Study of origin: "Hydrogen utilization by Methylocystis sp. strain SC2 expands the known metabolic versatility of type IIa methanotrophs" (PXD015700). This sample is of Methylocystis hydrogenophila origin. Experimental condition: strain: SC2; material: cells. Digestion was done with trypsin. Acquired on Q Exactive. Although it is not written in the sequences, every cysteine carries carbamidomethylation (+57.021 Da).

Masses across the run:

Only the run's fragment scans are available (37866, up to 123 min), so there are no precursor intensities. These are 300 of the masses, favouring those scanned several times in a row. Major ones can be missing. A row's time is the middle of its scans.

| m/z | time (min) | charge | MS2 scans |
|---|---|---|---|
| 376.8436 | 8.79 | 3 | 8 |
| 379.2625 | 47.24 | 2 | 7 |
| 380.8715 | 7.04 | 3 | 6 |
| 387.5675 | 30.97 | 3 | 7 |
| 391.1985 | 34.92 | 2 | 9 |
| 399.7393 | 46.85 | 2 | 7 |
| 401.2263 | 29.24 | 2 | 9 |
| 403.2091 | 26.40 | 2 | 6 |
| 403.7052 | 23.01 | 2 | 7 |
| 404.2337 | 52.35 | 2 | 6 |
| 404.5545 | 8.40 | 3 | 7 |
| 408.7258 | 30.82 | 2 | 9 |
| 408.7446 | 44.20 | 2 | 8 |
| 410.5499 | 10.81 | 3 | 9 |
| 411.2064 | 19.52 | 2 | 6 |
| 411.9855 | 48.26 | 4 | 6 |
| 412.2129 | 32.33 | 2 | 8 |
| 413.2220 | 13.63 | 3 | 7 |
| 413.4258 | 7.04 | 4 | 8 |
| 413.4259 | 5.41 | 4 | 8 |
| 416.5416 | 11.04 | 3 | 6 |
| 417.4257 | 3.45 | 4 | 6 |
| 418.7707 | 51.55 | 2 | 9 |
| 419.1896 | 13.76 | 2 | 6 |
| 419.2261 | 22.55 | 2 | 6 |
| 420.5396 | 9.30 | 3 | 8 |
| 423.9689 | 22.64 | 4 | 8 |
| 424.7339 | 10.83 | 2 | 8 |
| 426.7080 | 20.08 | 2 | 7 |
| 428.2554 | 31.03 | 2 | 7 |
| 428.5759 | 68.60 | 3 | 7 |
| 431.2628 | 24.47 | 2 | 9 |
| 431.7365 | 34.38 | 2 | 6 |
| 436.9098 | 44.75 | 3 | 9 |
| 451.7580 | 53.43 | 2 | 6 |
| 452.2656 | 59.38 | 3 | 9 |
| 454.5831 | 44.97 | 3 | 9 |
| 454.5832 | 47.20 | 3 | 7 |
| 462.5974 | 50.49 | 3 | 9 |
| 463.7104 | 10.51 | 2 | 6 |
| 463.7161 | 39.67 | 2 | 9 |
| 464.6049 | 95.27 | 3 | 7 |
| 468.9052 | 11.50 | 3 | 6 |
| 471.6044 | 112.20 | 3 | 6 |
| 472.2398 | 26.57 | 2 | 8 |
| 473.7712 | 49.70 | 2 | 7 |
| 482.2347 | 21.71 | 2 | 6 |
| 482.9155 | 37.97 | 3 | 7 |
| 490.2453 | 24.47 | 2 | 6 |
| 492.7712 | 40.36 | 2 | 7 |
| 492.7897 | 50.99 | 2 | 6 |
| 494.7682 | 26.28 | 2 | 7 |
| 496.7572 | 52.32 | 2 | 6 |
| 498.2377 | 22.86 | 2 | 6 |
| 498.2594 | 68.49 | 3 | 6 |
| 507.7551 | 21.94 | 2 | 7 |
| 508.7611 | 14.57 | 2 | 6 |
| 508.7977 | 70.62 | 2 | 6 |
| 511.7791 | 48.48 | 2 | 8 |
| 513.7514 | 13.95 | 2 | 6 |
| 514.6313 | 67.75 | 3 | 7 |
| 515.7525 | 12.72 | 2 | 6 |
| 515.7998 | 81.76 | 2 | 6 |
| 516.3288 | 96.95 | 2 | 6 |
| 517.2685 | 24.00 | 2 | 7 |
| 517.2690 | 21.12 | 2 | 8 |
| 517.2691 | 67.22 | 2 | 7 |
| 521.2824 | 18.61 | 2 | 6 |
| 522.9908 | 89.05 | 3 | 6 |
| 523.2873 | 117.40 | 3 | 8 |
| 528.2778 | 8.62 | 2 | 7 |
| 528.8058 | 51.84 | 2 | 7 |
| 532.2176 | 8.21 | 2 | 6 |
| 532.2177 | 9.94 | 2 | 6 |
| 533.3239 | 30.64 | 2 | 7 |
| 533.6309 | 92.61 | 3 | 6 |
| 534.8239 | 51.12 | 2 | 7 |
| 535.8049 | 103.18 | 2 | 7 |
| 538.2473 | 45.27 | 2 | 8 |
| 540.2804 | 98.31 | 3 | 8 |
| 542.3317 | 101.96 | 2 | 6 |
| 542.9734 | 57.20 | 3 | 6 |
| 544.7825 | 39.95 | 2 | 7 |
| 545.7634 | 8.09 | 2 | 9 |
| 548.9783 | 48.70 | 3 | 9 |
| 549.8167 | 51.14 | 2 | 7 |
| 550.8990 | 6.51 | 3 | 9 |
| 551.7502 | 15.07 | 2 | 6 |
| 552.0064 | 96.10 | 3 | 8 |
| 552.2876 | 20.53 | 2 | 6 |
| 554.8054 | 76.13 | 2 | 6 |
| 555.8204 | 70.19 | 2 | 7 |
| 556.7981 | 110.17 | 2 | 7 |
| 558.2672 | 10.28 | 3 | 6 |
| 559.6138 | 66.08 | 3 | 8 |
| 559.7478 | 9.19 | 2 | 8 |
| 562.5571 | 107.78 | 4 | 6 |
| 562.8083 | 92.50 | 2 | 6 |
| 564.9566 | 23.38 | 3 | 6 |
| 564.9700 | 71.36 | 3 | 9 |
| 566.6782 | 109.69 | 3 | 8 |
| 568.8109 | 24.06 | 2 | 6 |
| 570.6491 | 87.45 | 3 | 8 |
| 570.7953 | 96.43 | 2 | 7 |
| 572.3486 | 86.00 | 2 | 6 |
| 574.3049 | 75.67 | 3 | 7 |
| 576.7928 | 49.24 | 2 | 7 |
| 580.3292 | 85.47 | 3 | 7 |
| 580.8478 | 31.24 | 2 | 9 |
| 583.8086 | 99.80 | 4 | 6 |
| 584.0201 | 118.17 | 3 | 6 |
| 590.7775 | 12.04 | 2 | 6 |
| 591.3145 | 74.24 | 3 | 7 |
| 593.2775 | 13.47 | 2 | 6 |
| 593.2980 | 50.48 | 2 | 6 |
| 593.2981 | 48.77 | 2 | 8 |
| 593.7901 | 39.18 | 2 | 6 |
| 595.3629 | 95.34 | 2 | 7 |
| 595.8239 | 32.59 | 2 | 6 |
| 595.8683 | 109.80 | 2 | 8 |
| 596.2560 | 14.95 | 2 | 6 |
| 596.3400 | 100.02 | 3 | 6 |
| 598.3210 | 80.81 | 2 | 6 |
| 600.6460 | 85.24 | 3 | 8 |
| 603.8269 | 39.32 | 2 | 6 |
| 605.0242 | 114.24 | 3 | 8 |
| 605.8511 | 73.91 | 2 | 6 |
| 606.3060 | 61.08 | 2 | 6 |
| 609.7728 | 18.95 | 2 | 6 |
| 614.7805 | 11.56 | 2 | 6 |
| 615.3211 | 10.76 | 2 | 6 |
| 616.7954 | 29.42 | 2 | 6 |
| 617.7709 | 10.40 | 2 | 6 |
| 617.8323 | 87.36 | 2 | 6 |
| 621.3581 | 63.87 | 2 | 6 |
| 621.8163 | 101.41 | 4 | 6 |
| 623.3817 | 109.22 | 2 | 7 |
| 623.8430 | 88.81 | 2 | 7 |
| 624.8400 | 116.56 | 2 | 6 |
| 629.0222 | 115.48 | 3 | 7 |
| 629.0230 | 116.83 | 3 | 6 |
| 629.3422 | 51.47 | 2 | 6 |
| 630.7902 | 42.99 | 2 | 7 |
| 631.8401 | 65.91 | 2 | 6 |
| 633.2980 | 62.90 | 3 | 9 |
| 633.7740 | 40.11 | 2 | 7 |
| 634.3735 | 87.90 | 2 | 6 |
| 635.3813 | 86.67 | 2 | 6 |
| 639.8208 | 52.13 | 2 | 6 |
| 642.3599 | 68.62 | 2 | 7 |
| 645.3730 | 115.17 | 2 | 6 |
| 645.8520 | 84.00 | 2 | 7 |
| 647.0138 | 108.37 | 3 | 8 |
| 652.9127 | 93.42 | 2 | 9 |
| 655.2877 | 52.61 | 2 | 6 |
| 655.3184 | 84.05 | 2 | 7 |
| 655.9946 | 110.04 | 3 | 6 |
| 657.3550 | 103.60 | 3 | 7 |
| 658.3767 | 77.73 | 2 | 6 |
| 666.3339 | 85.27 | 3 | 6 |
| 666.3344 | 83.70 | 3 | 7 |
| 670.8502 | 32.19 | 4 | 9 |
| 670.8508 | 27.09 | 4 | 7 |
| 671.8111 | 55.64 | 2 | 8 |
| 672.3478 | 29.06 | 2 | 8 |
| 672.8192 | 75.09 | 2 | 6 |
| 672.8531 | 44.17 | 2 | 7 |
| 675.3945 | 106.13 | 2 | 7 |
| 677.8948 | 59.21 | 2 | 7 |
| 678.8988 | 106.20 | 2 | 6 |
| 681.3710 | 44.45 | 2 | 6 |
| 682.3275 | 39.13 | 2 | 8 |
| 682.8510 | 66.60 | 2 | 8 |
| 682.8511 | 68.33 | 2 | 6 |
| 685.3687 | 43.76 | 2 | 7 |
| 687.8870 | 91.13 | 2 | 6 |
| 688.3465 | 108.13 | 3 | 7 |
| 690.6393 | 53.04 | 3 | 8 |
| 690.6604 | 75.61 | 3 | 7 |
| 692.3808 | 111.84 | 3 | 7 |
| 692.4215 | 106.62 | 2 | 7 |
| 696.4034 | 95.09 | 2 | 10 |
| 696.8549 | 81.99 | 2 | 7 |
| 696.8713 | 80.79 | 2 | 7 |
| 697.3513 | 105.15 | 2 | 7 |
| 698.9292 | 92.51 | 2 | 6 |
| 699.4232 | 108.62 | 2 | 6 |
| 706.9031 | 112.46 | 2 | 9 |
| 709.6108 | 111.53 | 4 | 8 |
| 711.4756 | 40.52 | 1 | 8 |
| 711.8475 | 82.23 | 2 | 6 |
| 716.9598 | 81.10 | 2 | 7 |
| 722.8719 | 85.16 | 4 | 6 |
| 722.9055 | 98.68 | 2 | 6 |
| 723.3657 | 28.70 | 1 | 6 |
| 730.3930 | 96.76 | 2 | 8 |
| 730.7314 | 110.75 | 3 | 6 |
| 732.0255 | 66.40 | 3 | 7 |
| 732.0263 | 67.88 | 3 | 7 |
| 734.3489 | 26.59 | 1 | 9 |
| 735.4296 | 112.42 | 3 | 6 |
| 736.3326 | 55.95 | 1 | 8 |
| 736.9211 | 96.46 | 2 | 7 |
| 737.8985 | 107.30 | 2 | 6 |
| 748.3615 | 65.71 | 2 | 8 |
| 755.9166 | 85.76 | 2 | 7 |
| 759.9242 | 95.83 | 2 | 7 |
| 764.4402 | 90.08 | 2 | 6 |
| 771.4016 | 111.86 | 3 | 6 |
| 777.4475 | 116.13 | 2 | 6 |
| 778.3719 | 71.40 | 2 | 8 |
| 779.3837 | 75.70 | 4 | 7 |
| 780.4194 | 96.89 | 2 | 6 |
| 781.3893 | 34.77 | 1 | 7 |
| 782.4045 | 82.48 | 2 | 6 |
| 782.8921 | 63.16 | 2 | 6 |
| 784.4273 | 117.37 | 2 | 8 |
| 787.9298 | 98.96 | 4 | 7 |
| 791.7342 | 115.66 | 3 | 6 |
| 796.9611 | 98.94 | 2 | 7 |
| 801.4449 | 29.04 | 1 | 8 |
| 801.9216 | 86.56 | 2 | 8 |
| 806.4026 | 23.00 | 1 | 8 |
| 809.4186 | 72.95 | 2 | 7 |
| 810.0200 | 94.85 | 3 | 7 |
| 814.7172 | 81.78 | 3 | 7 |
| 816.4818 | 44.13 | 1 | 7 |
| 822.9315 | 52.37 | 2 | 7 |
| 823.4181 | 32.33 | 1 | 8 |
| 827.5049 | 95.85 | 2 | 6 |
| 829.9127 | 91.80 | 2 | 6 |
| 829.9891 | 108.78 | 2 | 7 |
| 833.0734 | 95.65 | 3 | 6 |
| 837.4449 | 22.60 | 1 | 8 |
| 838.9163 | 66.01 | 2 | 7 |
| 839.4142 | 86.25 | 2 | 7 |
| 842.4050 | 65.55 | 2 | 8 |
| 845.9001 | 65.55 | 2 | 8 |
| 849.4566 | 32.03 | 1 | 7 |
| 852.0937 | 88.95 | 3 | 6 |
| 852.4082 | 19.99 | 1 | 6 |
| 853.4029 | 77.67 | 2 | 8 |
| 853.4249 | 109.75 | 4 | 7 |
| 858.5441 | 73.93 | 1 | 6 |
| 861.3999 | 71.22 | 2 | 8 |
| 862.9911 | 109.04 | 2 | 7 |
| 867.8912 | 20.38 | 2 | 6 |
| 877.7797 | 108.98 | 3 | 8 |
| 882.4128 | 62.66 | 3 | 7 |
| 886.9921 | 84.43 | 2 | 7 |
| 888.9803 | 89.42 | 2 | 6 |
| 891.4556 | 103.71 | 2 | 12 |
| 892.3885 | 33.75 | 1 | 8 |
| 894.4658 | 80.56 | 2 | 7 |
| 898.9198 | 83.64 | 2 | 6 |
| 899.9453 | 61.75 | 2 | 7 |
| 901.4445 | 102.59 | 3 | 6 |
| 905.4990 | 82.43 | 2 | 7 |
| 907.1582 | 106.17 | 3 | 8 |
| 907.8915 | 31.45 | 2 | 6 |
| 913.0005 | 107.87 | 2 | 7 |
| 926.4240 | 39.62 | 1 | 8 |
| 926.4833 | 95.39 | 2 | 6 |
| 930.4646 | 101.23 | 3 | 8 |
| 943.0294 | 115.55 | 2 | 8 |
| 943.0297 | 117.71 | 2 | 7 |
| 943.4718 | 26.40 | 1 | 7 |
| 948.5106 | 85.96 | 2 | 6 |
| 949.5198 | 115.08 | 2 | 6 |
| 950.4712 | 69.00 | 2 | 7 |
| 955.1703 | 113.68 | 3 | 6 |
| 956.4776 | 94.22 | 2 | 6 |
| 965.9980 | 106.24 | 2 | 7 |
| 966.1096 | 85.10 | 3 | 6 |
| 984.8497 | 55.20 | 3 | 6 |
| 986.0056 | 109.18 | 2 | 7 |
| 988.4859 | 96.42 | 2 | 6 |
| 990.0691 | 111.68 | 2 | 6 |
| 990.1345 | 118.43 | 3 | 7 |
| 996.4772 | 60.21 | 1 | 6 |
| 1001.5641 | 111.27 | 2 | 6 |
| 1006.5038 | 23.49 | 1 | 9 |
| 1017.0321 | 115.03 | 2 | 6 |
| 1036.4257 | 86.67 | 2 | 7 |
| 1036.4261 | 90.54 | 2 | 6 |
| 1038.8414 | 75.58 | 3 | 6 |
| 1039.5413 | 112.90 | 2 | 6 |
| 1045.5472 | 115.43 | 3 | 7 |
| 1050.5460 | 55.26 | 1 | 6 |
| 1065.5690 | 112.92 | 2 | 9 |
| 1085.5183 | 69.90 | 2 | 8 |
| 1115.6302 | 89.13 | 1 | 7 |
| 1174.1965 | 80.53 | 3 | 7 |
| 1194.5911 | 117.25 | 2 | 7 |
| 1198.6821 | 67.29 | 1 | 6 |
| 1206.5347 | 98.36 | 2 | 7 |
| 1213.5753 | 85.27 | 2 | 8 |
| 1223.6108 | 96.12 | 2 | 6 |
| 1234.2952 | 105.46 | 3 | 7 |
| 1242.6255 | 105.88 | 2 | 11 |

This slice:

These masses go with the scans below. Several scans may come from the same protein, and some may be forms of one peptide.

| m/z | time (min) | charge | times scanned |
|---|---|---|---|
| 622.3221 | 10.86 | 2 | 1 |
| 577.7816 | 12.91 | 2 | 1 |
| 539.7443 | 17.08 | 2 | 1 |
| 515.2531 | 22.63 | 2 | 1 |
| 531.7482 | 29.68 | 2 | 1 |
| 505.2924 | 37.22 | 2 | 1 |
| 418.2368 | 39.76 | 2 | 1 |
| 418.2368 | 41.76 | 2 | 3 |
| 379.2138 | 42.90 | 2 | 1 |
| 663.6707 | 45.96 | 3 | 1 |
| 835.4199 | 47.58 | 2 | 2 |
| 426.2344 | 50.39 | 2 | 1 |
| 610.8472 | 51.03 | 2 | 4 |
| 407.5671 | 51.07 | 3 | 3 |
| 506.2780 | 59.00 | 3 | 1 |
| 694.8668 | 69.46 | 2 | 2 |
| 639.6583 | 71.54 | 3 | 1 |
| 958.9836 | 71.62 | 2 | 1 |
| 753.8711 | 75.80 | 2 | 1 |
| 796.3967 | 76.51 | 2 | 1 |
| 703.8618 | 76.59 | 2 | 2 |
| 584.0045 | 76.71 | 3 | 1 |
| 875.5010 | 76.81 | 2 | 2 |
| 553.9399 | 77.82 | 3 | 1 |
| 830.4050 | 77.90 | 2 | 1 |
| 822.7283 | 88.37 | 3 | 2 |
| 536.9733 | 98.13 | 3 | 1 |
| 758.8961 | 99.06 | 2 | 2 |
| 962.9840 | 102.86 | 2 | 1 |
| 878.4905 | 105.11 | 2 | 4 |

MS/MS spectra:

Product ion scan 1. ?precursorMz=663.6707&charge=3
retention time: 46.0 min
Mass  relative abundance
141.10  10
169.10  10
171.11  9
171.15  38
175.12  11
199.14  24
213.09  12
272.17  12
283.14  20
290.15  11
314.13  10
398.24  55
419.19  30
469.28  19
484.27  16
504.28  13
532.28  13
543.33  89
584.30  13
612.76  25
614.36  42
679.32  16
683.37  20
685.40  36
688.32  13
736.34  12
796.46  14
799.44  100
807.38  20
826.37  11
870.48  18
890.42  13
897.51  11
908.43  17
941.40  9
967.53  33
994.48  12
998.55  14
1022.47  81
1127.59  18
Proposed peptides:
#1 YREVMGATNPANAAPGTIR 0.99
Source protein: Nucleoside diphosphate kinase (ndk, A0A9W6GUA8, Methylocystis echinoides)
Identified fragments: int(PA-CO) = 141.10 | int(PA) = 169.10 | y1 = 175.12 | y5++ = 272.17 | int(NPA) = 283.14 | y10++ = 484.27 | y5 = 543.33 | y6 = 614.36 | b5 = 679.32 | y7 = 685.40 | b13++ = 688.32 | b6 = 736.34 | y8 = 799.44 | b7 = 807.38 | y9 = 870.48 | b8-H2O = 890.42 | b8 = 908.43 | y10 = 967.53 | a9 = 994.48 | b9 = 1022.47

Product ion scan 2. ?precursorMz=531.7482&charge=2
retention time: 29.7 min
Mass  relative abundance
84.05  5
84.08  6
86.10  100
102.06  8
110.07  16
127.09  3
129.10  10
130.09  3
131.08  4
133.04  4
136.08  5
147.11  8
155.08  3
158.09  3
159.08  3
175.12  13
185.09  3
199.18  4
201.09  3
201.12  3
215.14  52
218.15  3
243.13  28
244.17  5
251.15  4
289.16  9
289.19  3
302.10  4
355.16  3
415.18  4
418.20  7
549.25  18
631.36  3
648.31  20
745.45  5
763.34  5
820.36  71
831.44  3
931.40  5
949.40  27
Proposed peptides:
#1 IEGDVMEGGR 0.99
Source protein: Orotate phosphoribosyltransferase (pyrE, A0A3G8M4Z9, Methylocystis rosea)
Identified fragments: imm(E-H2O) = 84.05 | imm(L/I) = 86.10 | imm(E) = 102.06 | y1-NH3 = 158.09 | y1 = 175.12 | a2 = 215.14 | b2 = 243.13 | y3 = 289.16 | int(EGD) = 302.10 | b4 = 415.18 | y4 = 418.20 | y5 = 549.25 | y6 = 648.31 | y7 = 763.34 | y8 = 820.36 | y9-H2O = 931.40 | y9 = 949.40

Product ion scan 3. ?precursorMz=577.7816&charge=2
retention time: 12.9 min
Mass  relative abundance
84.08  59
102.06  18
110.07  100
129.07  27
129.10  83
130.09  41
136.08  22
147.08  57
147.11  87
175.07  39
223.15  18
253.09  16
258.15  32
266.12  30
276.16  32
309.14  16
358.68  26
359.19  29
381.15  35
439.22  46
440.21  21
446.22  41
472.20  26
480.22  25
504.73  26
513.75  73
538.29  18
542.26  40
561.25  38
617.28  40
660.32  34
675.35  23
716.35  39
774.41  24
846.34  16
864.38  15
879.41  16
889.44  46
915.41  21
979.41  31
Proposed peptides:
#1 AGHDVHVYEK 0.99
Source protein: Glutamate synthase subunit beta (EHO51_08360, A0A3G8M486, Methylocystis rosea)
Identified fragments: imm(K-NH3) = 84.08 | imm(E) = 102.06 | imm(H) = 110.07 | b2 = 129.07 | y1-H2O = 129.10 | y1-NH3 = 130.09 | imm(Y) = 136.08 | y1 = 147.11 | int(HD) = 253.09 | y2-H2O = 258.15 | b3 = 266.12 | y2 = 276.16 | b6++ = 309.14 | b7++ = 358.68 | b4 = 381.15 | y3 = 439.22 | b8++ = 440.21 | b5 = 480.22 | b9++ = 504.73 | y8++ = 513.75 | y4 = 538.29 | y9++ = 542.26 | b6 = 617.28 | y5 = 675.35 | b7 = 716.35 | y6 = 774.41 | b8 = 879.41 | y7 = 889.44

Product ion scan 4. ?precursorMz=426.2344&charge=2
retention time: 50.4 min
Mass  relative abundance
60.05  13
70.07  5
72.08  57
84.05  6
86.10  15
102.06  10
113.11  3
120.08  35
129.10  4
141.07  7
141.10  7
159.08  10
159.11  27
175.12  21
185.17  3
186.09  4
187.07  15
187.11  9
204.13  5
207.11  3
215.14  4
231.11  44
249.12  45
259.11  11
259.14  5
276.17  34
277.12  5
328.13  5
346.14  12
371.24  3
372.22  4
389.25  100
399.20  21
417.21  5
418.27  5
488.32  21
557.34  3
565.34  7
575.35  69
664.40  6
Proposed peptides:
#1 EFSVLTR 0.99
Source protein: Glutamate synthase subunit beta (EHO51_08360, A0A3G8M486, Methylocystis rosea)
Identified fragments: imm(S) = 60.05 | imm(V) = 72.08 | imm(E-H2O) = 84.05 | imm(L/I) = 86.10 | a1 = 102.06 | imm(F) = 120.08 | int(SV-CO) = 159.11 | y1 = 175.12 | int(SV) = 187.11 | int(LT) = 215.14 | a2 = 249.12 | b2-H2O = 259.11 | y2-NH3 = 259.14 | y2 = 276.17 | b2 = 277.12 | b3-H2O = 346.14 | y3-H2O = 371.24 | y3-NH3 = 372.22 | y3 = 389.25 | y4 = 488.32 | y5-H2O = 557.34 | y5 = 575.35

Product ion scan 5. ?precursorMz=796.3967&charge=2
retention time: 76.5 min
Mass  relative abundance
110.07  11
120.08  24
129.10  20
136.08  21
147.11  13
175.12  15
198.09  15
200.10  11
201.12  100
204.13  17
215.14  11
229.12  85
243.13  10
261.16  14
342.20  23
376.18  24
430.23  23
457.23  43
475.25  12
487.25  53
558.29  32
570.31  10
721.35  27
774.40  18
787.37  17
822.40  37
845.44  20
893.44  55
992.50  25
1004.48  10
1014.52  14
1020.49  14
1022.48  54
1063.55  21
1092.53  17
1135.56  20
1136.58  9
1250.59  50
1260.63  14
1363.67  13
Proposed peptides:
#1 DIIDLEATYAGPEGK 0.99
Source protein: RNA polymerase sigma factor RpoD (rpoD, A0ABX6EFQ5, Methylocystis rosea)
Identified fragments: y1-H2O = 129.10 | imm(Y) = 136.08 | y1 = 147.11 | a2 = 201.12 | y2 = 204.13 | int(LE-CO) = 215.14 | b2 = 229.12 | int(LE) = 243.13 | b3 = 342.20 | y4 = 430.23 | b4 = 457.23 | y5 = 487.25 | y6 = 558.29 | b5 = 570.31 | y7 = 721.35 | y8 = 822.40 | y9 = 893.44 | y10-H2O = 1004.48 | y10 = 1022.48 | y11 = 1135.56 | y12 = 1250.59 | y13 = 1363.67

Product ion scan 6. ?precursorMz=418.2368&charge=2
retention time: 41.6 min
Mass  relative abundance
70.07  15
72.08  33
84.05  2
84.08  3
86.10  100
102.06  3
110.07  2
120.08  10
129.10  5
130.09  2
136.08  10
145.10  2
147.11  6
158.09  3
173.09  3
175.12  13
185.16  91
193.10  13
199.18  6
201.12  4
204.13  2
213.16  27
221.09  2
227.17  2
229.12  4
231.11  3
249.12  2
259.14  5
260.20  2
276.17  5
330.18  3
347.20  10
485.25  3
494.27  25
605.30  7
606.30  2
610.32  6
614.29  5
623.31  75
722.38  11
Proposed peptides:
#1 LVEFATR 0.99
Source protein: Orotate phosphoribosyltransferase (pyrE, A0A3G8M4Z9, Methylocystis rosea)
Identified fragments: imm(V) = 72.08 | imm(E-H2O) = 84.05 | imm(L/I) = 86.10 | imm(E) = 102.06 | imm(F) = 120.08 | int(AT-CO) = 145.10 | y1-NH3 = 158.09 | int(AT) = 173.09 | y1 = 175.12 | a2 = 185.16 | int(VE-CO) = 201.12 | b2 = 213.16 | int(VE) = 229.12 | y2-NH3 = 259.14 | y2 = 276.17 | y3-NH3 = 330.18 | y3 = 347.20 | y4 = 494.27 | y5-H2O = 605.30 | y5 = 623.31 | y6 = 722.38

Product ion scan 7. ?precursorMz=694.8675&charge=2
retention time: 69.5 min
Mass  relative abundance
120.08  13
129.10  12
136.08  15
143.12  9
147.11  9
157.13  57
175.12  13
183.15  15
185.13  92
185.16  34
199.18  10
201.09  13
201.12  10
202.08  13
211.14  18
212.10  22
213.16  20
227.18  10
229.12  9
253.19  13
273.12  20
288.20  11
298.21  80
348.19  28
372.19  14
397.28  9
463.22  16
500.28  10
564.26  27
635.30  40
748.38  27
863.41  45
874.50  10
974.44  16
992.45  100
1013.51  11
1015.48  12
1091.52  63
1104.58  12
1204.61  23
Proposed peptides:
#1 ALLVEDLATDGGSK 0.99
Source protein: Orotate phosphoribosyltransferase (pyrE, A0A3G8M4Z9, Methylocystis rosea)
Identified fragments: y1-H2O = 129.10 | y1 = 147.11 | a2 = 157.13 | b2 = 185.13 | int(LV-CO) = 185.16 | int(LL-CO) = 199.18 | int(VE-CO) = 201.12 | int(GGS) = 202.08 | int(LV) = 213.16 | int(LL) = 227.18 | int(VE) = 229.12 | b3 = 298.21 | y4 = 348.19 | b4 = 397.28 | y5 = 463.22 | y6 = 564.26 | y7 = 635.30 | y8 = 748.38 | y9 = 863.41 | y10-H2O = 974.44 | y10 = 992.45 | y11 = 1091.52 | y12 = 1204.61

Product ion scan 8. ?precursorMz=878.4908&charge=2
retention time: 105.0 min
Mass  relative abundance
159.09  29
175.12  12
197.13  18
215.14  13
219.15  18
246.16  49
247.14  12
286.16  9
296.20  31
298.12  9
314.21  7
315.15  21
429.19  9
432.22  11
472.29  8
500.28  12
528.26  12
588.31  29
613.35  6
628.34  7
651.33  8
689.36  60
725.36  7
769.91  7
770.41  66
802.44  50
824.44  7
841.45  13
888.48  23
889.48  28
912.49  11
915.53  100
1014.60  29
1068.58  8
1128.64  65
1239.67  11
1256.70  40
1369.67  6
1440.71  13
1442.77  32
Proposed peptides: not identified

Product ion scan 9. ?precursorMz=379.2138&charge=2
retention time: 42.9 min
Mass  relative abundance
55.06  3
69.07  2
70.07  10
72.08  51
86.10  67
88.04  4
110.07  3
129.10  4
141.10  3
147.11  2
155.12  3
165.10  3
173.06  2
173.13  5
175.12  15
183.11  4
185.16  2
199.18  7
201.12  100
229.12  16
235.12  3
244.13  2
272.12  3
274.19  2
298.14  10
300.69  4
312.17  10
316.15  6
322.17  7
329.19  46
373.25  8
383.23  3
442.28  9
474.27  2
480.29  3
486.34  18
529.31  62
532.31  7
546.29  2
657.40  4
Proposed peptides:
#1 DLSIPGR 0.90
Source protein: Glutamate synthase subunit beta (EHO51_08360, A0A3G8M486, Methylocystis rosea)
Identified fragments: imm(P) = 70.07 | imm(L/I) = 86.10 | a1 = 88.04 | y1 = 175.12 | a2 = 201.12 | b2 = 229.12 | b3-H2O = 298.14 | y3-NH3 = 312.17 | b3 = 316.15 | y3 = 329.19 | y4 = 442.28 | y5 = 529.31

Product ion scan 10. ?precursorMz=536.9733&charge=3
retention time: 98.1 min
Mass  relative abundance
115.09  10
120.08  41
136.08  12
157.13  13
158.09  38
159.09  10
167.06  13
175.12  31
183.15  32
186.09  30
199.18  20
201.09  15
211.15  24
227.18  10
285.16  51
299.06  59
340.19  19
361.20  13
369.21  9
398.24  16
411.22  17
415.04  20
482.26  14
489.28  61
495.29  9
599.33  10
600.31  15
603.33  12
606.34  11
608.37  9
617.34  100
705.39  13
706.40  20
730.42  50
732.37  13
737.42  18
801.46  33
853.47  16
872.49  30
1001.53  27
Proposed peptides:
#1 NAVLPIEAAIQSNLR 0.99
Source protein: RNA polymerase sigma factor RpoD (rpoD, A0ABX6EFQ5, Methylocystis rosea)
Identified fragments: a2 = 158.09 | y1 = 175.12 | int(LP-CO) = 183.15 | b2 = 186.09 | int(EA) = 201.09 | int(LP) = 211.15 | b3 = 285.16 | int(PIE) = 340.19 | b4 = 398.24 | int(PIEA) = 411.22 | int(PIEAA) = 482.26 | y4 = 489.28 | b5 = 495.29 | y5-H2O = 599.33 | y5-NH3 = 600.31 | y11++ = 606.34 | b6 = 608.37 | y5 = 617.34 | y6 = 730.42 | b7 = 737.42 | y7 = 801.46 | y8 = 872.49 | y9 = 1001.53

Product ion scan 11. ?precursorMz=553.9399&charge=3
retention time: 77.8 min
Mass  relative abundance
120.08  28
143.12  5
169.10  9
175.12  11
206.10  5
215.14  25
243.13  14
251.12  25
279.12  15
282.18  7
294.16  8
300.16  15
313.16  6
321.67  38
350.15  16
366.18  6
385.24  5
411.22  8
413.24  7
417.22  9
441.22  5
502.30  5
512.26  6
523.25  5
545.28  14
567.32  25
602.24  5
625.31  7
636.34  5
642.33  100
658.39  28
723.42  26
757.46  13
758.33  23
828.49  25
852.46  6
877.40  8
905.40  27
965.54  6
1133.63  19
Proposed peptides:
#1 GVHFAMDFLPQQNR 0.99
Source protein: Glutamate synthase subunit beta (EHO51_08360, A0A3G8M486, Methylocystis rosea)
Identified fragments: imm(F) = 120.08 | y1 = 175.12 | b3 = 294.16 | y5-NH3++ = 313.16 | y5++ = 321.67 | int(FAM) = 350.15 | y3 = 417.22 | b4 = 441.22 | b5 = 512.26 | y4 = 545.28 | y5-NH3 = 625.31 | y5 = 642.33 | b7 = 758.33 | a8 = 877.40 | b8 = 905.40
Probably mixed in: LEGIIPALEPSHALAK (3+), giving b2 = 243.13 | b3 = 300.16 | b4 = 413.24 | y7 = 723.42 | y8 = 852.46 | y9 = 965.54 | y11 = 1133.63

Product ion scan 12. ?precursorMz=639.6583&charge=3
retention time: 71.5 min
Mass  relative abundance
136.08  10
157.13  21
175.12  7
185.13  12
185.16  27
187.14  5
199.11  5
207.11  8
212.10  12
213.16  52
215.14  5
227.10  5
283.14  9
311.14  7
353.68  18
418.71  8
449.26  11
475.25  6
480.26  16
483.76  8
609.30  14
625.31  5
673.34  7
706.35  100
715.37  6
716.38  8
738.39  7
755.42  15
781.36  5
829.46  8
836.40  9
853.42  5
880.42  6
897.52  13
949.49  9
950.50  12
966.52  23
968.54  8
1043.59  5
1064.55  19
Proposed peptides:
#1 ALVNLHSTNNFPEFTGR 0.90
Source protein: Glutamate synthase subunit beta (EHO51_08360, A0A3G8M486, Methylocystis rosea)
Identified fragments: a2 = 157.13 | y1 = 175.12 | b2 = 185.13 | int(LV-CO) = 185.16 | int(PE-CO) = 199.11 | int(LV) = 213.16 | int(PE) = 227.10 | y6++ = 353.68 | y4 = 480.26 | y5 = 609.30 | y6 = 706.35 | y7 = 853.42 | b9 = 950.50 | b10 = 1064.55

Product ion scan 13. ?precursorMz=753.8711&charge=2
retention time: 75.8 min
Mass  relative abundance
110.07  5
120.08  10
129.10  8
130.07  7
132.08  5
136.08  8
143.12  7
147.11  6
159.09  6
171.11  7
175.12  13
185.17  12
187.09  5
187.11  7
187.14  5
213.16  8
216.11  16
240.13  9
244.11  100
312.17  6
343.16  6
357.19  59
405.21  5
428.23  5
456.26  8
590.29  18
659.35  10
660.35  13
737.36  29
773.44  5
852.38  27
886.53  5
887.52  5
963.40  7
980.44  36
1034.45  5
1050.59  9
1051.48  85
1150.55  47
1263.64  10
Proposed peptides: not identified

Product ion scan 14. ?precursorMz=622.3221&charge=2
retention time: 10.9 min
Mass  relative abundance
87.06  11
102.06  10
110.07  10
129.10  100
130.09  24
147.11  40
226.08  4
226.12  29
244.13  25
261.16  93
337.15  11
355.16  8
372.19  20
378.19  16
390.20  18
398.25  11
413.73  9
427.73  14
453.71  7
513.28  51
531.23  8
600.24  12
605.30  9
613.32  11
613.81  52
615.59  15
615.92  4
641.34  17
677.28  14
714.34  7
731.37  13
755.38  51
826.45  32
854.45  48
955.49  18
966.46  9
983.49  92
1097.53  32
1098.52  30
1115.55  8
Proposed peptides:
#1 RLQDQNVENK 0.99
Source protein: RNA polymerase sigma factor RpoD (rpoD, A0ABX6EFQ5, Methylocystis rosea)
Identified fragments: imm(N) = 87.06 | imm(E) = 102.06 | y1-H2O = 129.10 | y1-NH3 = 130.09 | y1 = 147.11 | y2-NH3 = 244.13 | y2 = 261.16 | y3-H2O = 372.19 | b6++ = 378.19 | y3 = 390.20 | b3 = 398.25 | b7++ = 427.73 | b4 = 513.28 | prec-H2O++ = 613.32 | prec-NH3++ = 613.81 | b5 = 641.34 | y6-NH3 = 714.34 | y6 = 731.37 | b6 = 755.38 | a7 = 826.45 | b7 = 854.45 | a8 = 955.49 | b8-NH3 = 966.46 | b8 = 983.49 | b9 = 1097.53

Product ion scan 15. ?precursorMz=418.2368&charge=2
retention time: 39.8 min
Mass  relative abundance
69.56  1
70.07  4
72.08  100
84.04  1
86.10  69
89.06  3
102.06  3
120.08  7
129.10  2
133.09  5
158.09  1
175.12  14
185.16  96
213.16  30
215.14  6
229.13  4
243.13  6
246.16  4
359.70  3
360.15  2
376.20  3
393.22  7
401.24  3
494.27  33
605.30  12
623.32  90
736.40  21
Proposed peptides:
#1 VLETFAR 0.99
Source protein: RNA polymerase sigma factor RpoD (rpoD, A0ABX6EFQ5, Methylocystis rosea)
Identified fragments: imm(V) = 72.08 | imm(E-H2O) = 84.04 | imm(L/I) = 86.10 | imm(E) = 102.06 | imm(F) = 120.08 | y1-NH3 = 158.09 | y1 = 175.12 | a2 = 185.16 | b2 = 213.16 | int(LE-CO) = 215.14 | y2-NH3 = 229.13 | int(LE) = 243.13 | y2 = 246.16 | y6-H2O++ = 359.70 | y3-NH3 = 376.20 | y3 = 393.22 | y4 = 494.27 | y5-H2O = 605.30 | y5 = 623.32 | y6 = 736.40

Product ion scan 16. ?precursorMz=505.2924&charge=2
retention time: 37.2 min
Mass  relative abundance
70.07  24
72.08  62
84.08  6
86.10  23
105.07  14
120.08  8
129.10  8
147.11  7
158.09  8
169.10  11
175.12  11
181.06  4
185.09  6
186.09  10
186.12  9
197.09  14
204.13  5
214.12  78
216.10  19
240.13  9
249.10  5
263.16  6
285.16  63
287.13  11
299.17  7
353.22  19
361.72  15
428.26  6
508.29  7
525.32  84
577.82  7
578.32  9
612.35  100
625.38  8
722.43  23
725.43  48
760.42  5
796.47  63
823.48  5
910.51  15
Proposed peptides:
#1 VNALSPGPVR 0.65
#2 VNAISPGPVR 0.35
I/L variants: identical fragment masses.
Source protein: Enoyl-[acyl-carrier-protein] reductase [NADH] (fabI, A0ABX6EI86, Methylocystis rosea)
Identified fragments, taking the likeliest candidate: imm(P) = 70.07 | imm(V) = 72.08 | imm(L/I) = 86.10 | y1-NH3 = 158.09 | y1 = 175.12 | int(SP) = 185.09 | int(NA) = 186.09 | a2 = 186.12 | b2-NH3 = 197.09 | b2 = 214.12 | y5++ = 263.16 | b3 = 285.16 | int(NAL) = 299.17 | y4 = 428.26 | y5-NH3 = 508.29 | y5 = 525.32 | y6 = 612.35 | y7 = 725.43 | y8 = 796.47 | y9 = 910.51
Probably mixed in: SQAAPSFTPPAKPGR (3+), giving b2 = 216.10 | b3 = 287.13 | y6 = 625.38 | y7 = 722.43 | y8 = 823.48

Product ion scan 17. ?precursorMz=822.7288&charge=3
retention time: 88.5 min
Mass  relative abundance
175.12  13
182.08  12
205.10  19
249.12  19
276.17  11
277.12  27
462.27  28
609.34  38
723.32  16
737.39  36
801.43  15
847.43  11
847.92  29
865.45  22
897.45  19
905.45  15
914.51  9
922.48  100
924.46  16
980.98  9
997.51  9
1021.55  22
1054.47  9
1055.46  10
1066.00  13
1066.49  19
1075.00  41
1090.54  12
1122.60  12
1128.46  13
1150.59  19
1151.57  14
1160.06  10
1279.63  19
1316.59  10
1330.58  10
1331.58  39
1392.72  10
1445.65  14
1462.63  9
Proposed peptides:
#1 FGIGMNTDHTLEEVGQQFSVTR 0.99
Source protein: RNA polymerase sigma factor RpoD (rpoD, A0ABX6EFQ5, Methylocystis rosea)
Identified fragments: y1 = 175.12 | b2 = 205.10 | y2 = 276.17 | y4 = 462.27 | y5 = 609.34 | b13++ = 723.32 | y6 = 737.39 | y7 = 865.45 | y8-NH3 = 905.45 | y8 = 922.48 | y17++ = 980.98 | y9 = 1021.55 | y19-H2O++ = 1066.00 | y19-NH3++ = 1066.49 | y19++ = 1075.00 | y10 = 1150.59 | y21++ = 1160.06 | y11 = 1279.63 | b12 = 1316.59 | y12 = 1392.72 | b13 = 1445.65

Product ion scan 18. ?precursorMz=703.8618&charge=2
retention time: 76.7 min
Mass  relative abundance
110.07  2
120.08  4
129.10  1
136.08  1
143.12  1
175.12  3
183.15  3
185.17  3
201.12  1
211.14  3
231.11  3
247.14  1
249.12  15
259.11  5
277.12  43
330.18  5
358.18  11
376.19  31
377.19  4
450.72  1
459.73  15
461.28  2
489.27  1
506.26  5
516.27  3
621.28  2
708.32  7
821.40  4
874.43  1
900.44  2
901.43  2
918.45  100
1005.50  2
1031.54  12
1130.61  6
Proposed peptides:
#1 EFVIPLSDETTR 0.99
Source protein: Glutamate synthase subunit beta (EHO51_08360, A0A3G8M486, Methylocystis rosea)
Identified fragments: imm(F) = 120.08 | y1 = 175.12 | int(IP-CO) = 183.15 | int(LS) = 201.12 | int(IP) = 211.14 | int(FV) = 247.14 | a2 = 249.12 | b2-H2O = 259.11 | b2 = 277.12 | b3-H2O = 358.18 | b3 = 376.19 | y8-H2O++ = 450.72 | y8++ = 459.73 | a4 = 461.28 | b4 = 489.27 | y4 = 506.26 | y9++ = 516.27 | y5 = 621.28 | y6 = 708.32 | y7 = 821.40 | y8-H2O = 900.44 | y8-NH3 = 901.43 | y8 = 918.45 | y9 = 1031.54 | y10 = 1130.61

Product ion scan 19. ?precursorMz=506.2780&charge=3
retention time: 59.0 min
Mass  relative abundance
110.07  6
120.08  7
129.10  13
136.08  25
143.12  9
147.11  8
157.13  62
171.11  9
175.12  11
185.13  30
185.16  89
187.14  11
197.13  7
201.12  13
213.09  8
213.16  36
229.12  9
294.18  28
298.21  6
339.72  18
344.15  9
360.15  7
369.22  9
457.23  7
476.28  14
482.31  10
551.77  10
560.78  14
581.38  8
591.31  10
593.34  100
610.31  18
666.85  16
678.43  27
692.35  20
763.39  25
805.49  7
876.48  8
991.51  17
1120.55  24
Compared with scan 7, this peptide measures about 128.09 Da heavier. Recurring here: scan 7's b2, b3 and y1. Shifted by that mass: scan 7's y4 to 476.28 (y5 here), y5 to 591.31 (y6 here), y7 to 763.39 (y8 here), y8 to 876.48 (y9 here), y9 to 991.51 (y10 here).
Proposed peptides:
#1 ALLVEDLATDGGSKK 0.99
Source protein: Orotate phosphoribosyltransferase (pyrE, A0A3G8M4Z9, Methylocystis rosea)
Identified fragments: y1-H2O = 129.10 | y1 = 147.11 | a2 = 157.13 | b2 = 185.13 | b3 = 298.21 | int(VED) = 344.15 | int(LVED) = 457.23 | y5 = 476.28 | y11-H2O++ = 551.77 | y11++ = 560.78 | y6 = 591.31 | y12++ = 610.31 | y13++ = 666.85 | y8 = 763.39 | y9 = 876.48 | y10 = 991.51 | y11 = 1120.55

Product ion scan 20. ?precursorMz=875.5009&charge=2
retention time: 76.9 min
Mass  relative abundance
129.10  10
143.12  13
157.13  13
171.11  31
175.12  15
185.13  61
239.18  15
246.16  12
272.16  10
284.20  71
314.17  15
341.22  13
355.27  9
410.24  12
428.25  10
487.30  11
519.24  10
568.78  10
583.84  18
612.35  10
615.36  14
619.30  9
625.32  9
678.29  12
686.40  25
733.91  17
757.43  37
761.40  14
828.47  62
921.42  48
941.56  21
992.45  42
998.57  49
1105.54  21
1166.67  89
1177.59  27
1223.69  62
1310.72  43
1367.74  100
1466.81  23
Proposed peptides:
#1 IAVVGSGPAGLAAAQQLAR 0.99
Source protein: Glutamate synthase subunit beta (EHO51_08360, A0A3G8M486, Methylocystis rosea)
Identified fragments: a2 = 157.13 | y1 = 175.12 | b2 = 185.13 | y2 = 246.16 | b3 = 284.20 | int(PAGLA) = 410.24 | y4 = 487.30 | y12++ = 583.84 | y13++ = 612.35 | y5 = 615.36 | y6 = 686.40 | y16++ = 733.91 | y7 = 757.43 | y8 = 828.47 | y9 = 941.56 | y10 = 998.57 | y12 = 1166.67 | y13 = 1223.69 | y14 = 1310.72 | y15 = 1367.74 | y16 = 1466.81
Probably mixed in: VATPVNWRPGDDVIIAGSVSDEEAK (3+), giving b2 = 171.11 | b3 = 272.16 | y9 = 921.42 | y10 = 992.45 | y11 = 1105.54

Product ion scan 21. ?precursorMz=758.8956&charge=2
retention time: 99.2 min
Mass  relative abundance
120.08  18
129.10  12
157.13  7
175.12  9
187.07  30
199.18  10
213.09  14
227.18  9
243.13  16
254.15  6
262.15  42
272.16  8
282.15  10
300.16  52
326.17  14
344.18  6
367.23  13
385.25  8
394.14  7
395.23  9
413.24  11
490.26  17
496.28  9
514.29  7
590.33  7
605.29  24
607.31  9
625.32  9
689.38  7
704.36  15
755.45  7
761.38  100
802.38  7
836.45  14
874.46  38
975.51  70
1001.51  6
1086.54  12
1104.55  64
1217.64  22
Proposed peptides:
#1 EGLLETLGVDLDSR 0.99
Source protein: Glutamate synthase subunit beta (EHO51_08360, A0A3G8M486, Methylocystis rosea)
Identified fragments: y1 = 175.12 | b2 = 187.07 | int(LL-CO) = 199.18 | int(LL) = 227.18 | int(LE) = 243.13 | y2 = 262.15 | a3 = 272.16 | b3-H2O = 282.15 | b3 = 300.16 | int(LET-H2O) = 326.17 | int(LET) = 344.18 | a4 = 385.25 | b4-H2O = 395.23 | b4 = 413.24 | y4 = 490.26 | y5 = 605.29 | b6-H2O = 625.32 | y6 = 704.36 | y7 = 761.38 | y8 = 874.46 | y9 = 975.51 | y10-H2O = 1086.54 | y10 = 1104.55 | y11 = 1217.64

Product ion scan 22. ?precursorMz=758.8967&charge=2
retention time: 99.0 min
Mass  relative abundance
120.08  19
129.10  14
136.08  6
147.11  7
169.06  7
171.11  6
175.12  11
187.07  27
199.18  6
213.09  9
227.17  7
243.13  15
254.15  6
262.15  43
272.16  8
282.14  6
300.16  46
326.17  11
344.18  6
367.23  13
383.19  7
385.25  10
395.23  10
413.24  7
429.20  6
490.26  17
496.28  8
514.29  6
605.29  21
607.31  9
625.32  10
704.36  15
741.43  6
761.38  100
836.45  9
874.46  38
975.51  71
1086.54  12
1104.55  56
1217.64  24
Same precursor as scan 21 and at about the same time. The peaks in common include that scan's y4, y5, y6, y7, y8, y9, y10 and y11.
Proposed peptides:
#1 EGLLETLGVDLDSR 0.99
Source protein: Glutamate synthase subunit beta (EHO51_08360, A0A3G8M486, Methylocystis rosea)
Identified fragments: b2-H2O = 169.06 | int(GL) = 171.11 | y1 = 175.12 | b2 = 187.07 | int(LL-CO) = 199.18 | int(LL) = 227.17 | int(LE) = 243.13 | y2 = 262.15 | a3 = 272.16 | b3-H2O = 282.14 | b3 = 300.16 | int(LET-H2O) = 326.17 | int(LET) = 344.18 | a4 = 385.25 | b4-H2O = 395.23 | b4 = 413.24 | y4 = 490.26 | y5 = 605.29 | b6-H2O = 625.32 | y6 = 704.36 | y7 = 761.38 | y8 = 874.46 | y9 = 975.51 | y10-H2O = 1086.54 | y10 = 1104.55 | y11 = 1217.64

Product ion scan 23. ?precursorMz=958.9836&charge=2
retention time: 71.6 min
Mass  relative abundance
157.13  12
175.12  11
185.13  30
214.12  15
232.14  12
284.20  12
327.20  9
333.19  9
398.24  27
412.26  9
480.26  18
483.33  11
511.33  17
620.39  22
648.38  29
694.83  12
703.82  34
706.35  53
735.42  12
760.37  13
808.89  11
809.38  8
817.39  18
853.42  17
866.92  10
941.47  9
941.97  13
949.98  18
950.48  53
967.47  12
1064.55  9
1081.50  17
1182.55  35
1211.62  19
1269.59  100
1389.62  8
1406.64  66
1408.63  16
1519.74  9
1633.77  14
The same neutral mass as scan 12, in a different charge state and at about the same time. Shared peaks include scan 12's b2, b10, y1, y4, y6 and y7.
Proposed peptides:
#1 ALVNLHSTNNFPEFTGR 0.99
Source protein: Glutamate synthase subunit beta (EHO51_08360, A0A3G8M486, Methylocystis rosea)
Identified fragments: a2 = 157.13 | y1 = 175.12 | b2 = 185.13 | int(VN) = 214.12 | y2 = 232.14 | b3 = 284.20 | int(LVN) = 327.20 | y3 = 333.19 | b4 = 398.24 | y4 = 480.26 | a5 = 483.33 | b5 = 511.33 | a6 = 620.39 | b6 = 648.38 | y12-H2O++ = 694.83 | y12++ = 703.82 | y6 = 706.35 | b7 = 735.42 | y13++ = 760.37 | y14-NH3++ = 808.89 | y14++ = 817.39 | y7 = 853.42 | y15++ = 866.92 | prec-H2O++ = 949.98 | prec-NH3++ = 950.48 | y8 = 967.47 | b10 = 1064.55 | y9 = 1081.50 | y10 = 1182.55 | b11 = 1211.62 | y11 = 1269.59 | y12-NH3 = 1389.62 | y12 = 1406.64 | y13 = 1519.74 | y14 = 1633.77

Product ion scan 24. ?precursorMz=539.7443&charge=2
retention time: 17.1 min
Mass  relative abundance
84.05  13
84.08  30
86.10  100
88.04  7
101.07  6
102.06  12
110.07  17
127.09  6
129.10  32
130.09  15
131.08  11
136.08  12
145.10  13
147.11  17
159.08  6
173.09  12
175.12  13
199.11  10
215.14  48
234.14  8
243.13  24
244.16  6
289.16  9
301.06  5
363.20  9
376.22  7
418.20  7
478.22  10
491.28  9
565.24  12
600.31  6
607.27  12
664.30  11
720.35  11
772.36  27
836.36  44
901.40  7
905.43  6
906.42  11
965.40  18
Against scan 2, this peptide measures about 15.99 Da heavier. The peaks in common include that scan's b2, y1, y3 and y4. Shifted by that mass: that scan's y5 to 565.24, y6 to 664.30, y8 to 836.36, y9 to 965.40.
Proposed peptides:
#1 IEGDVM[Oxidation]EGGR 0.99
Source protein: Orotate phosphoribosyltransferase (pyrE, A0A3G8M4Z9, Methylocystis rosea)
Identified fragments: imm(E-H2O) = 84.05 | imm(L/I) = 86.10 | imm(D) = 88.04 | imm(E) = 102.06 | y1 = 175.12 | a2 = 215.14 | b2 = 243.13 | y3 = 289.16 | y4 = 418.20 | y5 = 565.24 | y6-CH4SO = 600.31 | y6 = 664.30 | y8-CH4SO = 772.36 | y8 = 836.36 | y9-CH4SO = 901.40 | y9 = 965.40

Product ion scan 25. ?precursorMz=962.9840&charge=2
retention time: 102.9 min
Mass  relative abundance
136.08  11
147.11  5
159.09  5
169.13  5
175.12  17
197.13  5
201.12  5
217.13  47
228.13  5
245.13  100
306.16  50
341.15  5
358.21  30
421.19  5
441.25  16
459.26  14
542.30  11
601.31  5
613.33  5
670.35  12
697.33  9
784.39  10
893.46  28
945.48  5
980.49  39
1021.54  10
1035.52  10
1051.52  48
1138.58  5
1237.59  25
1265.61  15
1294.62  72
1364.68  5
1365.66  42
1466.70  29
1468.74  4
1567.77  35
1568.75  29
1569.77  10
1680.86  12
Proposed peptides:
#1 PFITTAGWASPVYIDMR 0.99
Source protein: Orotate phosphoribosyltransferase (pyrE, A0A3G8M4Z9, Methylocystis rosea)
Identified fragments: imm(Y) = 136.08 | imm(W) = 159.09 | int(PV-CO) = 169.13 | y1 = 175.12 | int(PV) = 197.13 | a2 = 217.13 | b2 = 245.13 | y2 = 306.16 | b3 = 358.21 | y3 = 421.19 | b4-H2O = 441.25 | b4 = 459.26 | b5-H2O = 542.30 | b6-H2O = 613.33 | b7-H2O = 670.35 | y5 = 697.33 | y14++ = 784.39 | y7 = 893.46 | b9 = 945.48 | y8 = 980.49 | y9 = 1051.52 | y10 = 1237.59 | y11 = 1294.62 | y12 = 1365.66 | y13 = 1466.70 | y14 = 1567.77

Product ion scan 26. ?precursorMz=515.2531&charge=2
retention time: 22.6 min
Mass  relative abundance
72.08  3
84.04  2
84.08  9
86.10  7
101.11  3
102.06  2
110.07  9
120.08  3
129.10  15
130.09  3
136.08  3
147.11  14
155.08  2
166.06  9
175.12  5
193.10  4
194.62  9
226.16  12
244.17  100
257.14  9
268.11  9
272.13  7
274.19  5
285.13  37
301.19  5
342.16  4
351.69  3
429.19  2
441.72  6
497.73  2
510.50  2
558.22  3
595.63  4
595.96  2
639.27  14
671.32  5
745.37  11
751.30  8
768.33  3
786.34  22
Proposed peptides:
#1 FHGSELDPK 0.99
Source protein: RNA polymerase sigma factor RpoD (rpoD, A0ABX6EFQ5, Methylocystis rosea)
Identified fragments: imm(E-H2O) = 84.04 | imm(K-NH3) = 84.08 | imm(L/I) = 86.10 | imm(K) = 101.11 | imm(E) = 102.06 | imm(H) = 110.07 | imm(F) = 120.08 | y1-H2O = 129.10 | y1-NH3 = 130.09 | y1 = 147.11 | y2-H2O = 226.16 | y2 = 244.17 | a2 = 257.14 | b2 = 285.13 | b3 = 342.16 | b4 = 429.19 | y8++ = 441.72 | b5 = 558.22 | b6 = 671.32 | y7 = 745.37 | b7-H2O = 768.33 | b7 = 786.34

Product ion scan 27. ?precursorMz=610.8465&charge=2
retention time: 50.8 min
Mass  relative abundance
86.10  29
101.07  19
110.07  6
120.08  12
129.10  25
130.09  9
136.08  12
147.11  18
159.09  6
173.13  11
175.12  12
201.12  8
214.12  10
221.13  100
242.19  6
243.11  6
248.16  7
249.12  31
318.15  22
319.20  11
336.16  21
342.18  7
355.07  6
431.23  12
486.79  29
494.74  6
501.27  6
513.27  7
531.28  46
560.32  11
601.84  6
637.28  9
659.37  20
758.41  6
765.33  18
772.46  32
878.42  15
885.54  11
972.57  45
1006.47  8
Proposed peptides:
#1 TFSIIKPDATK 0.50
#2 TFSILKPDATK 0.50
I/L variants: identical fragment masses.
Source protein: Nucleoside diphosphate kinase (ndk, A0A9W6GUA8, Methylocystis echinoides)
Identified fragments, taking the likeliest candidate: imm(L/I) = 86.10 | imm(F) = 120.08 | y1-H2O = 129.10 | y1-NH3 = 130.09 | y1 = 147.11 | int(SI-CO) = 173.13 | int(SI) = 201.12 | a2 = 221.13 | int(IK) = 242.19 | y2 = 248.16 | b2 = 249.12 | b3-H2O = 318.15 | y3 = 319.20 | b3 = 336.16 | b4-H2O = 431.23 | y9++ = 486.79 | y5-H2O = 513.27 | y5 = 531.28 | y10++ = 560.32 | prec-H2O++ = 601.84 | y6 = 659.37 | y7 = 772.46 | y8 = 885.54 | y9 = 972.57

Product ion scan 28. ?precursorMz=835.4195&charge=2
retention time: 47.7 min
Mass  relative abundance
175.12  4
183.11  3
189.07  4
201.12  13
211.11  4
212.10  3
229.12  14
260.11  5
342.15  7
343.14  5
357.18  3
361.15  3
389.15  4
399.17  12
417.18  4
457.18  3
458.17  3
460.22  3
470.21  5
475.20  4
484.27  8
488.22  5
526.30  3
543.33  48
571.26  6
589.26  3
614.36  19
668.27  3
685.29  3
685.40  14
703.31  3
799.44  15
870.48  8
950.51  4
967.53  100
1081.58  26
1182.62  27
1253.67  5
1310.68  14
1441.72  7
Relative to scan 1, the neutral mass is about 319.17 Da lighter. Shared peaks include that scan's y1, y5, y6, y7, y8, y9, y10 and y10++. Shifted by that mass: that scan's b6 to 417.18 (b4 here), b7 to 488.22 (b5 here), b8 to 589.26 (b6 here), b9 to 703.31 (b7 here).
Proposed peptides:
#1 EVMGATNPANAAPGTIR 0.99
Source protein: Nucleoside diphosphate kinase (ndk, A0A9W6GUA8, Methylocystis echinoides)
Identified fragments: y1 = 175.12 | int(MG) = 189.07 | a2 = 201.12 | b2-H2O = 211.11 | int(NP) = 212.10 | b2 = 229.12 | int(MGA) = 260.11 | b3-H2O = 342.15 | int(MGAT) = 361.15 | b4-H2O = 399.17 | b4 = 417.18 | a5 = 460.22 | b5-H2O = 470.21 | y10++ = 484.27 | b5 = 488.22 | y5-NH3 = 526.30 | y5 = 543.33 | b6-H2O = 571.26 | b6 = 589.26 | y6 = 614.36 | b7-H2O = 685.29 | y7 = 685.40 | b7 = 703.31 | y8 = 799.44 | y9 = 870.48 | y10-NH3 = 950.51 | y10 = 967.53 | y11 = 1081.58 | y12 = 1182.62 | y13 = 1253.67 | y14 = 1310.68 | y15 = 1441.72

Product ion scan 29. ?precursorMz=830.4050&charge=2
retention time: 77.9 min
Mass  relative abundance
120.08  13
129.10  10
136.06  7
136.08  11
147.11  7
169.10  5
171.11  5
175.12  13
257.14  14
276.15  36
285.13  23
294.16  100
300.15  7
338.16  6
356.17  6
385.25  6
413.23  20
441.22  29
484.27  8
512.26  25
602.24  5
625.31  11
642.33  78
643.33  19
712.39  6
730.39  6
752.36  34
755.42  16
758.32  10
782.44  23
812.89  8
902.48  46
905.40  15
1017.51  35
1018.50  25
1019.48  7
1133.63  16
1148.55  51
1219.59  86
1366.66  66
Same neutral mass as scan 11, in a different charge state and at about the same time. Recurring here: scan 11's b3, b4, b5, b7, b8, y1 and y5.
Proposed peptides:
#1 GVHFAMDFLPQQNR 0.99
Source protein: Glutamate synthase subunit beta (EHO51_08360, A0A3G8M486, Methylocystis rosea)
Identified fragments: imm(F) = 120.08 | a2 = 129.10 | y1 = 175.12 | int(HF-CO) = 257.14 | b3-H2O = 276.15 | int(HF) = 285.13 | b3 = 294.16 | int(HFA) = 356.17 | a4 = 413.23 | b4 = 441.22 | a5 = 484.27 | b5 = 512.26 | y5-NH3 = 625.31 | y5 = 642.33 | y12++ = 752.36 | y6 = 755.42 | b7 = 758.32 | y7 = 902.48 | b8 = 905.40 | y8 = 1017.51 | y9 = 1148.55 | y10 = 1219.59 | y11 = 1366.66

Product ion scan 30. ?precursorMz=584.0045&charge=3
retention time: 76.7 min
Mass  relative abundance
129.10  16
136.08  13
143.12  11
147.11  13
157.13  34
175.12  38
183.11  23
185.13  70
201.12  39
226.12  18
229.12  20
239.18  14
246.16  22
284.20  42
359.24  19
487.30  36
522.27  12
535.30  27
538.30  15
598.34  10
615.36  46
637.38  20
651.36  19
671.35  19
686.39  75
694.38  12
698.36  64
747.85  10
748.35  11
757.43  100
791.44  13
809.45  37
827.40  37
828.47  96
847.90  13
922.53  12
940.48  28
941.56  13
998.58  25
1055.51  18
The same neutral mass as scan 20, at another charge and at about the same time. Shared peaks include scan 20's y2, y4, y5, y6, y7, y8, y9 and y10.
Proposed peptides:
#1 IAVVGSGPAGLAAAQQLAR 0.99
Source protein: Glutamate synthase subunit beta (EHO51_08360, A0A3G8M486, Methylocystis rosea)
Identified fragments: a2 = 157.13 | y1 = 175.12 | b2 = 185.13 | int(GPA) = 226.12 | y2 = 246.16 | b3 = 284.20 | y3 = 359.24 | y4 = 487.30 | y5 = 615.36 | y6 = 686.39 | y7 = 757.43 | b10-H2O = 791.44 | b10 = 809.45 | y8 = 828.47 | b11 = 922.53 | y9 = 941.56 | y10 = 998.58
Probably mixed in: LDLEYGGVFR (2+), giving b2 = 229.12 | y5 = 535.30 | y6 = 698.36 | b7 = 748.35 | y7 = 827.40 | y8 = 940.48 | y9 = 1055.51

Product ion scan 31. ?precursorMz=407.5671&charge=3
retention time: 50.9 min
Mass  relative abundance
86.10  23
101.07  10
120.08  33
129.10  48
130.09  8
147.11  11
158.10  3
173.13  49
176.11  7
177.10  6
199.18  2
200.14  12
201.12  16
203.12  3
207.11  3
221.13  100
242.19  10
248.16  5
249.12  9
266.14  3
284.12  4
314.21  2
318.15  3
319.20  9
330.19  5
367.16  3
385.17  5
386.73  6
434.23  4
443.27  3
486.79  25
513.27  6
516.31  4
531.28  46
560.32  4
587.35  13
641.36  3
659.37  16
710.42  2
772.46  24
Proposed peptides:
#1 TFSIIKPDATK 0.50
#2 TFSILKPDATK 0.50
I/L variants: identical fragment masses.
Source protein: Nucleoside diphosphate kinase (ndk, A0A9W6GUA8, Methylocystis echinoides)
Identified fragments, taking the likeliest candidate: imm(L/I) = 86.10 | imm(F) = 120.08 | y1-H2O = 129.10 | y1-NH3 = 130.09 | y1 = 147.11 | int(SI-CO) = 173.13 | int(SI) = 201.12 | a2 = 221.13 | int(IK) = 242.19 | y2 = 248.16 | b2 = 249.12 | y5++ = 266.14 | int(PDA) = 284.12 | int(SII) = 314.21 | b3-H2O = 318.15 | y3 = 319.20 | int(PDAT) = 385.17 | y7++ = 386.73 | y4 = 434.23 | y8++ = 443.27 | y9++ = 486.79 | y5-H2O = 513.27 | y5 = 531.28 | y10++ = 560.32 | y6-H2O = 641.36 | y6 = 659.37 | y7 = 772.46

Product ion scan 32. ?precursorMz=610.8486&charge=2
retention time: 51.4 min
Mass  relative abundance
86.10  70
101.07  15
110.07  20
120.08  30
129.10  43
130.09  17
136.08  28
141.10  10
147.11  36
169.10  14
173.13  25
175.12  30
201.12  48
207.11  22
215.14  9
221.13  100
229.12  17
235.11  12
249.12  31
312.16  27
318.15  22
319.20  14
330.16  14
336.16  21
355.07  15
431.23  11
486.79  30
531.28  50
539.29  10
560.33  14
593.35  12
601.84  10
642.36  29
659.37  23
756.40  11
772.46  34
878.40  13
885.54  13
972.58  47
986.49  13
Proposed peptides:
#1 TFSIIKPDATK 0.50
#2 TFSILKPDATK 0.50
I/L variants: identical fragment masses.
Source protein: Nucleoside diphosphate kinase (ndk, A0A9W6GUA8, Methylocystis echinoides)
Identified fragments, taking the likeliest candidate: imm(L/I) = 86.10 | imm(F) = 120.08 | y1-H2O = 129.10 | y1-NH3 = 130.09 | y1 = 147.11 | int(SI-CO) = 173.13 | int(SI) = 201.12 | int(FS-CO) = 207.11 | a2 = 221.13 | int(FS) = 235.11 | b2 = 249.12 | b3-H2O = 318.15 | y3 = 319.20 | b3 = 336.16 | b4-H2O = 431.23 | y9++ = 486.79 | y5 = 531.28 | y10++ = 560.33 | prec-H2O++ = 601.84 | y6 = 659.37 | y7 = 772.46 | y8 = 885.54 | y9 = 972.58

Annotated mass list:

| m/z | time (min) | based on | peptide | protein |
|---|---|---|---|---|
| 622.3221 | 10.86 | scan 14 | RLQDQNVENK | rpoD |
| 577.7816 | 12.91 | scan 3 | AGHDVHVYEK | Glutamate synthase subunit beta (A0A3G8M486) |
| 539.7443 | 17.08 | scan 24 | IEGDVM[Oxidation]EGGR | pyrE |
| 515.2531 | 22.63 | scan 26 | FHGSELDPK | rpoD |
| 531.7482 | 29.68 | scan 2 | IEGDVMEGGR | pyrE |
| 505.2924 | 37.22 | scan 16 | VNALSPGPVR (I or L uncertain) | fabI |
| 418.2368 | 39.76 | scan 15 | VLETFAR | rpoD |
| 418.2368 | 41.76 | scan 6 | LVEFATR | pyrE |
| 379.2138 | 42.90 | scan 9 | DLSIPGR | Glutamate synthase subunit beta (A0A3G8M486) |
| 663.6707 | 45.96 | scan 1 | YREVMGATNPANAAPGTIR | ndk |
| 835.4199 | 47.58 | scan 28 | EVMGATNPANAAPGTIR | ndk |
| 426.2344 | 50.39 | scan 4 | EFSVLTR | Glutamate synthase subunit beta (A0A3G8M486) |
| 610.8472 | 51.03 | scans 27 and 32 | TFSIIKPDATK (I or L uncertain) | ndk |
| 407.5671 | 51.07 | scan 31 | TFSIIKPDATK (I or L uncertain) | ndk |
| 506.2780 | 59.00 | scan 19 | ALLVEDLATDGGSKK | pyrE |
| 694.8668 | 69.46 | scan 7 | ALLVEDLATDGGSK | pyrE |
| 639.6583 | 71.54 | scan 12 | ALVNLHSTNNFPEFTGR | Glutamate synthase subunit beta (A0A3G8M486) |
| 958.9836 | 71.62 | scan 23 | ALVNLHSTNNFPEFTGR | Glutamate synthase subunit beta (A0A3G8M486) |
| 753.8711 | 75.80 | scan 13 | unlabelled | - |
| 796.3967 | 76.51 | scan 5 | DIIDLEATYAGPEGK | rpoD |
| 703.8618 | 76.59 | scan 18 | EFVIPLSDETTR | Glutamate synthase subunit beta (A0A3G8M486) |
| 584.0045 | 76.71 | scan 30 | IAVVGSGPAGLAAAQQLAR | Glutamate synthase subunit beta (A0A3G8M486) |
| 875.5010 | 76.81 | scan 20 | IAVVGSGPAGLAAAQQLAR | Glutamate synthase subunit beta (A0A3G8M486) |
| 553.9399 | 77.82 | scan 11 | GVHFAMDFLPQQNR | Glutamate synthase subunit beta (A0A3G8M486) |
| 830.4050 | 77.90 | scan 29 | GVHFAMDFLPQQNR | Glutamate synthase subunit beta (A0A3G8M486) |
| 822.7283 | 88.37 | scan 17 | FGIGMNTDHTLEEVGQQFSVTR | rpoD |
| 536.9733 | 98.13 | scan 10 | NAVLPIEAAIQSNLR | rpoD |
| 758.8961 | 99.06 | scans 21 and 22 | EGLLETLGVDLDSR | Glutamate synthase subunit beta (A0A3G8M486) |
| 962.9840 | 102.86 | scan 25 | PFITTAGWASPVYIDMR | pyrE |
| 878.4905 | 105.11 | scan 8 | unlabelled | - |

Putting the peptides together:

- Scans 1, 27, 28, 31 and 32: 3 peptides of Nucleoside diphosphate kinase (ndk, A0A9W6GUA8, Methylocystis echinoides). These scans cover residues 6-16 and 86-104 of its 140 residues.
- Scans 2, 6, 7, 19, 24 and 25: 5 peptides of Orotate phosphoribosyltransferase (pyrE, A0A3G8M4Z9, Methylocystis rosea). These scans cover residues 29-45, 57-63 and 115-139 of its 227 residues.
- Scans 3, 4, 9, 11, 12, 18, 20, 21, 22, 23, 29 and 30: 8 peptides of Glutamate synthase subunit beta (EHO51_08360, A0A3G8M486, Methylocystis rosea). These scans cover residues 29-40, 79-95, 146-174, 243-249, 253-266, 349-355 and 403-416 of its 472 residues.
- Scans 5, 10, 14, 15, 17 and 26: 6 peptides of RNA polymerase sigma factor RpoD (rpoD, A0ABX6EFQ5, Methylocystis rosea). These scans cover residues 190-204, 264-270, 280-289, 363-371, 585-599 and 621-642 of its 671 residues.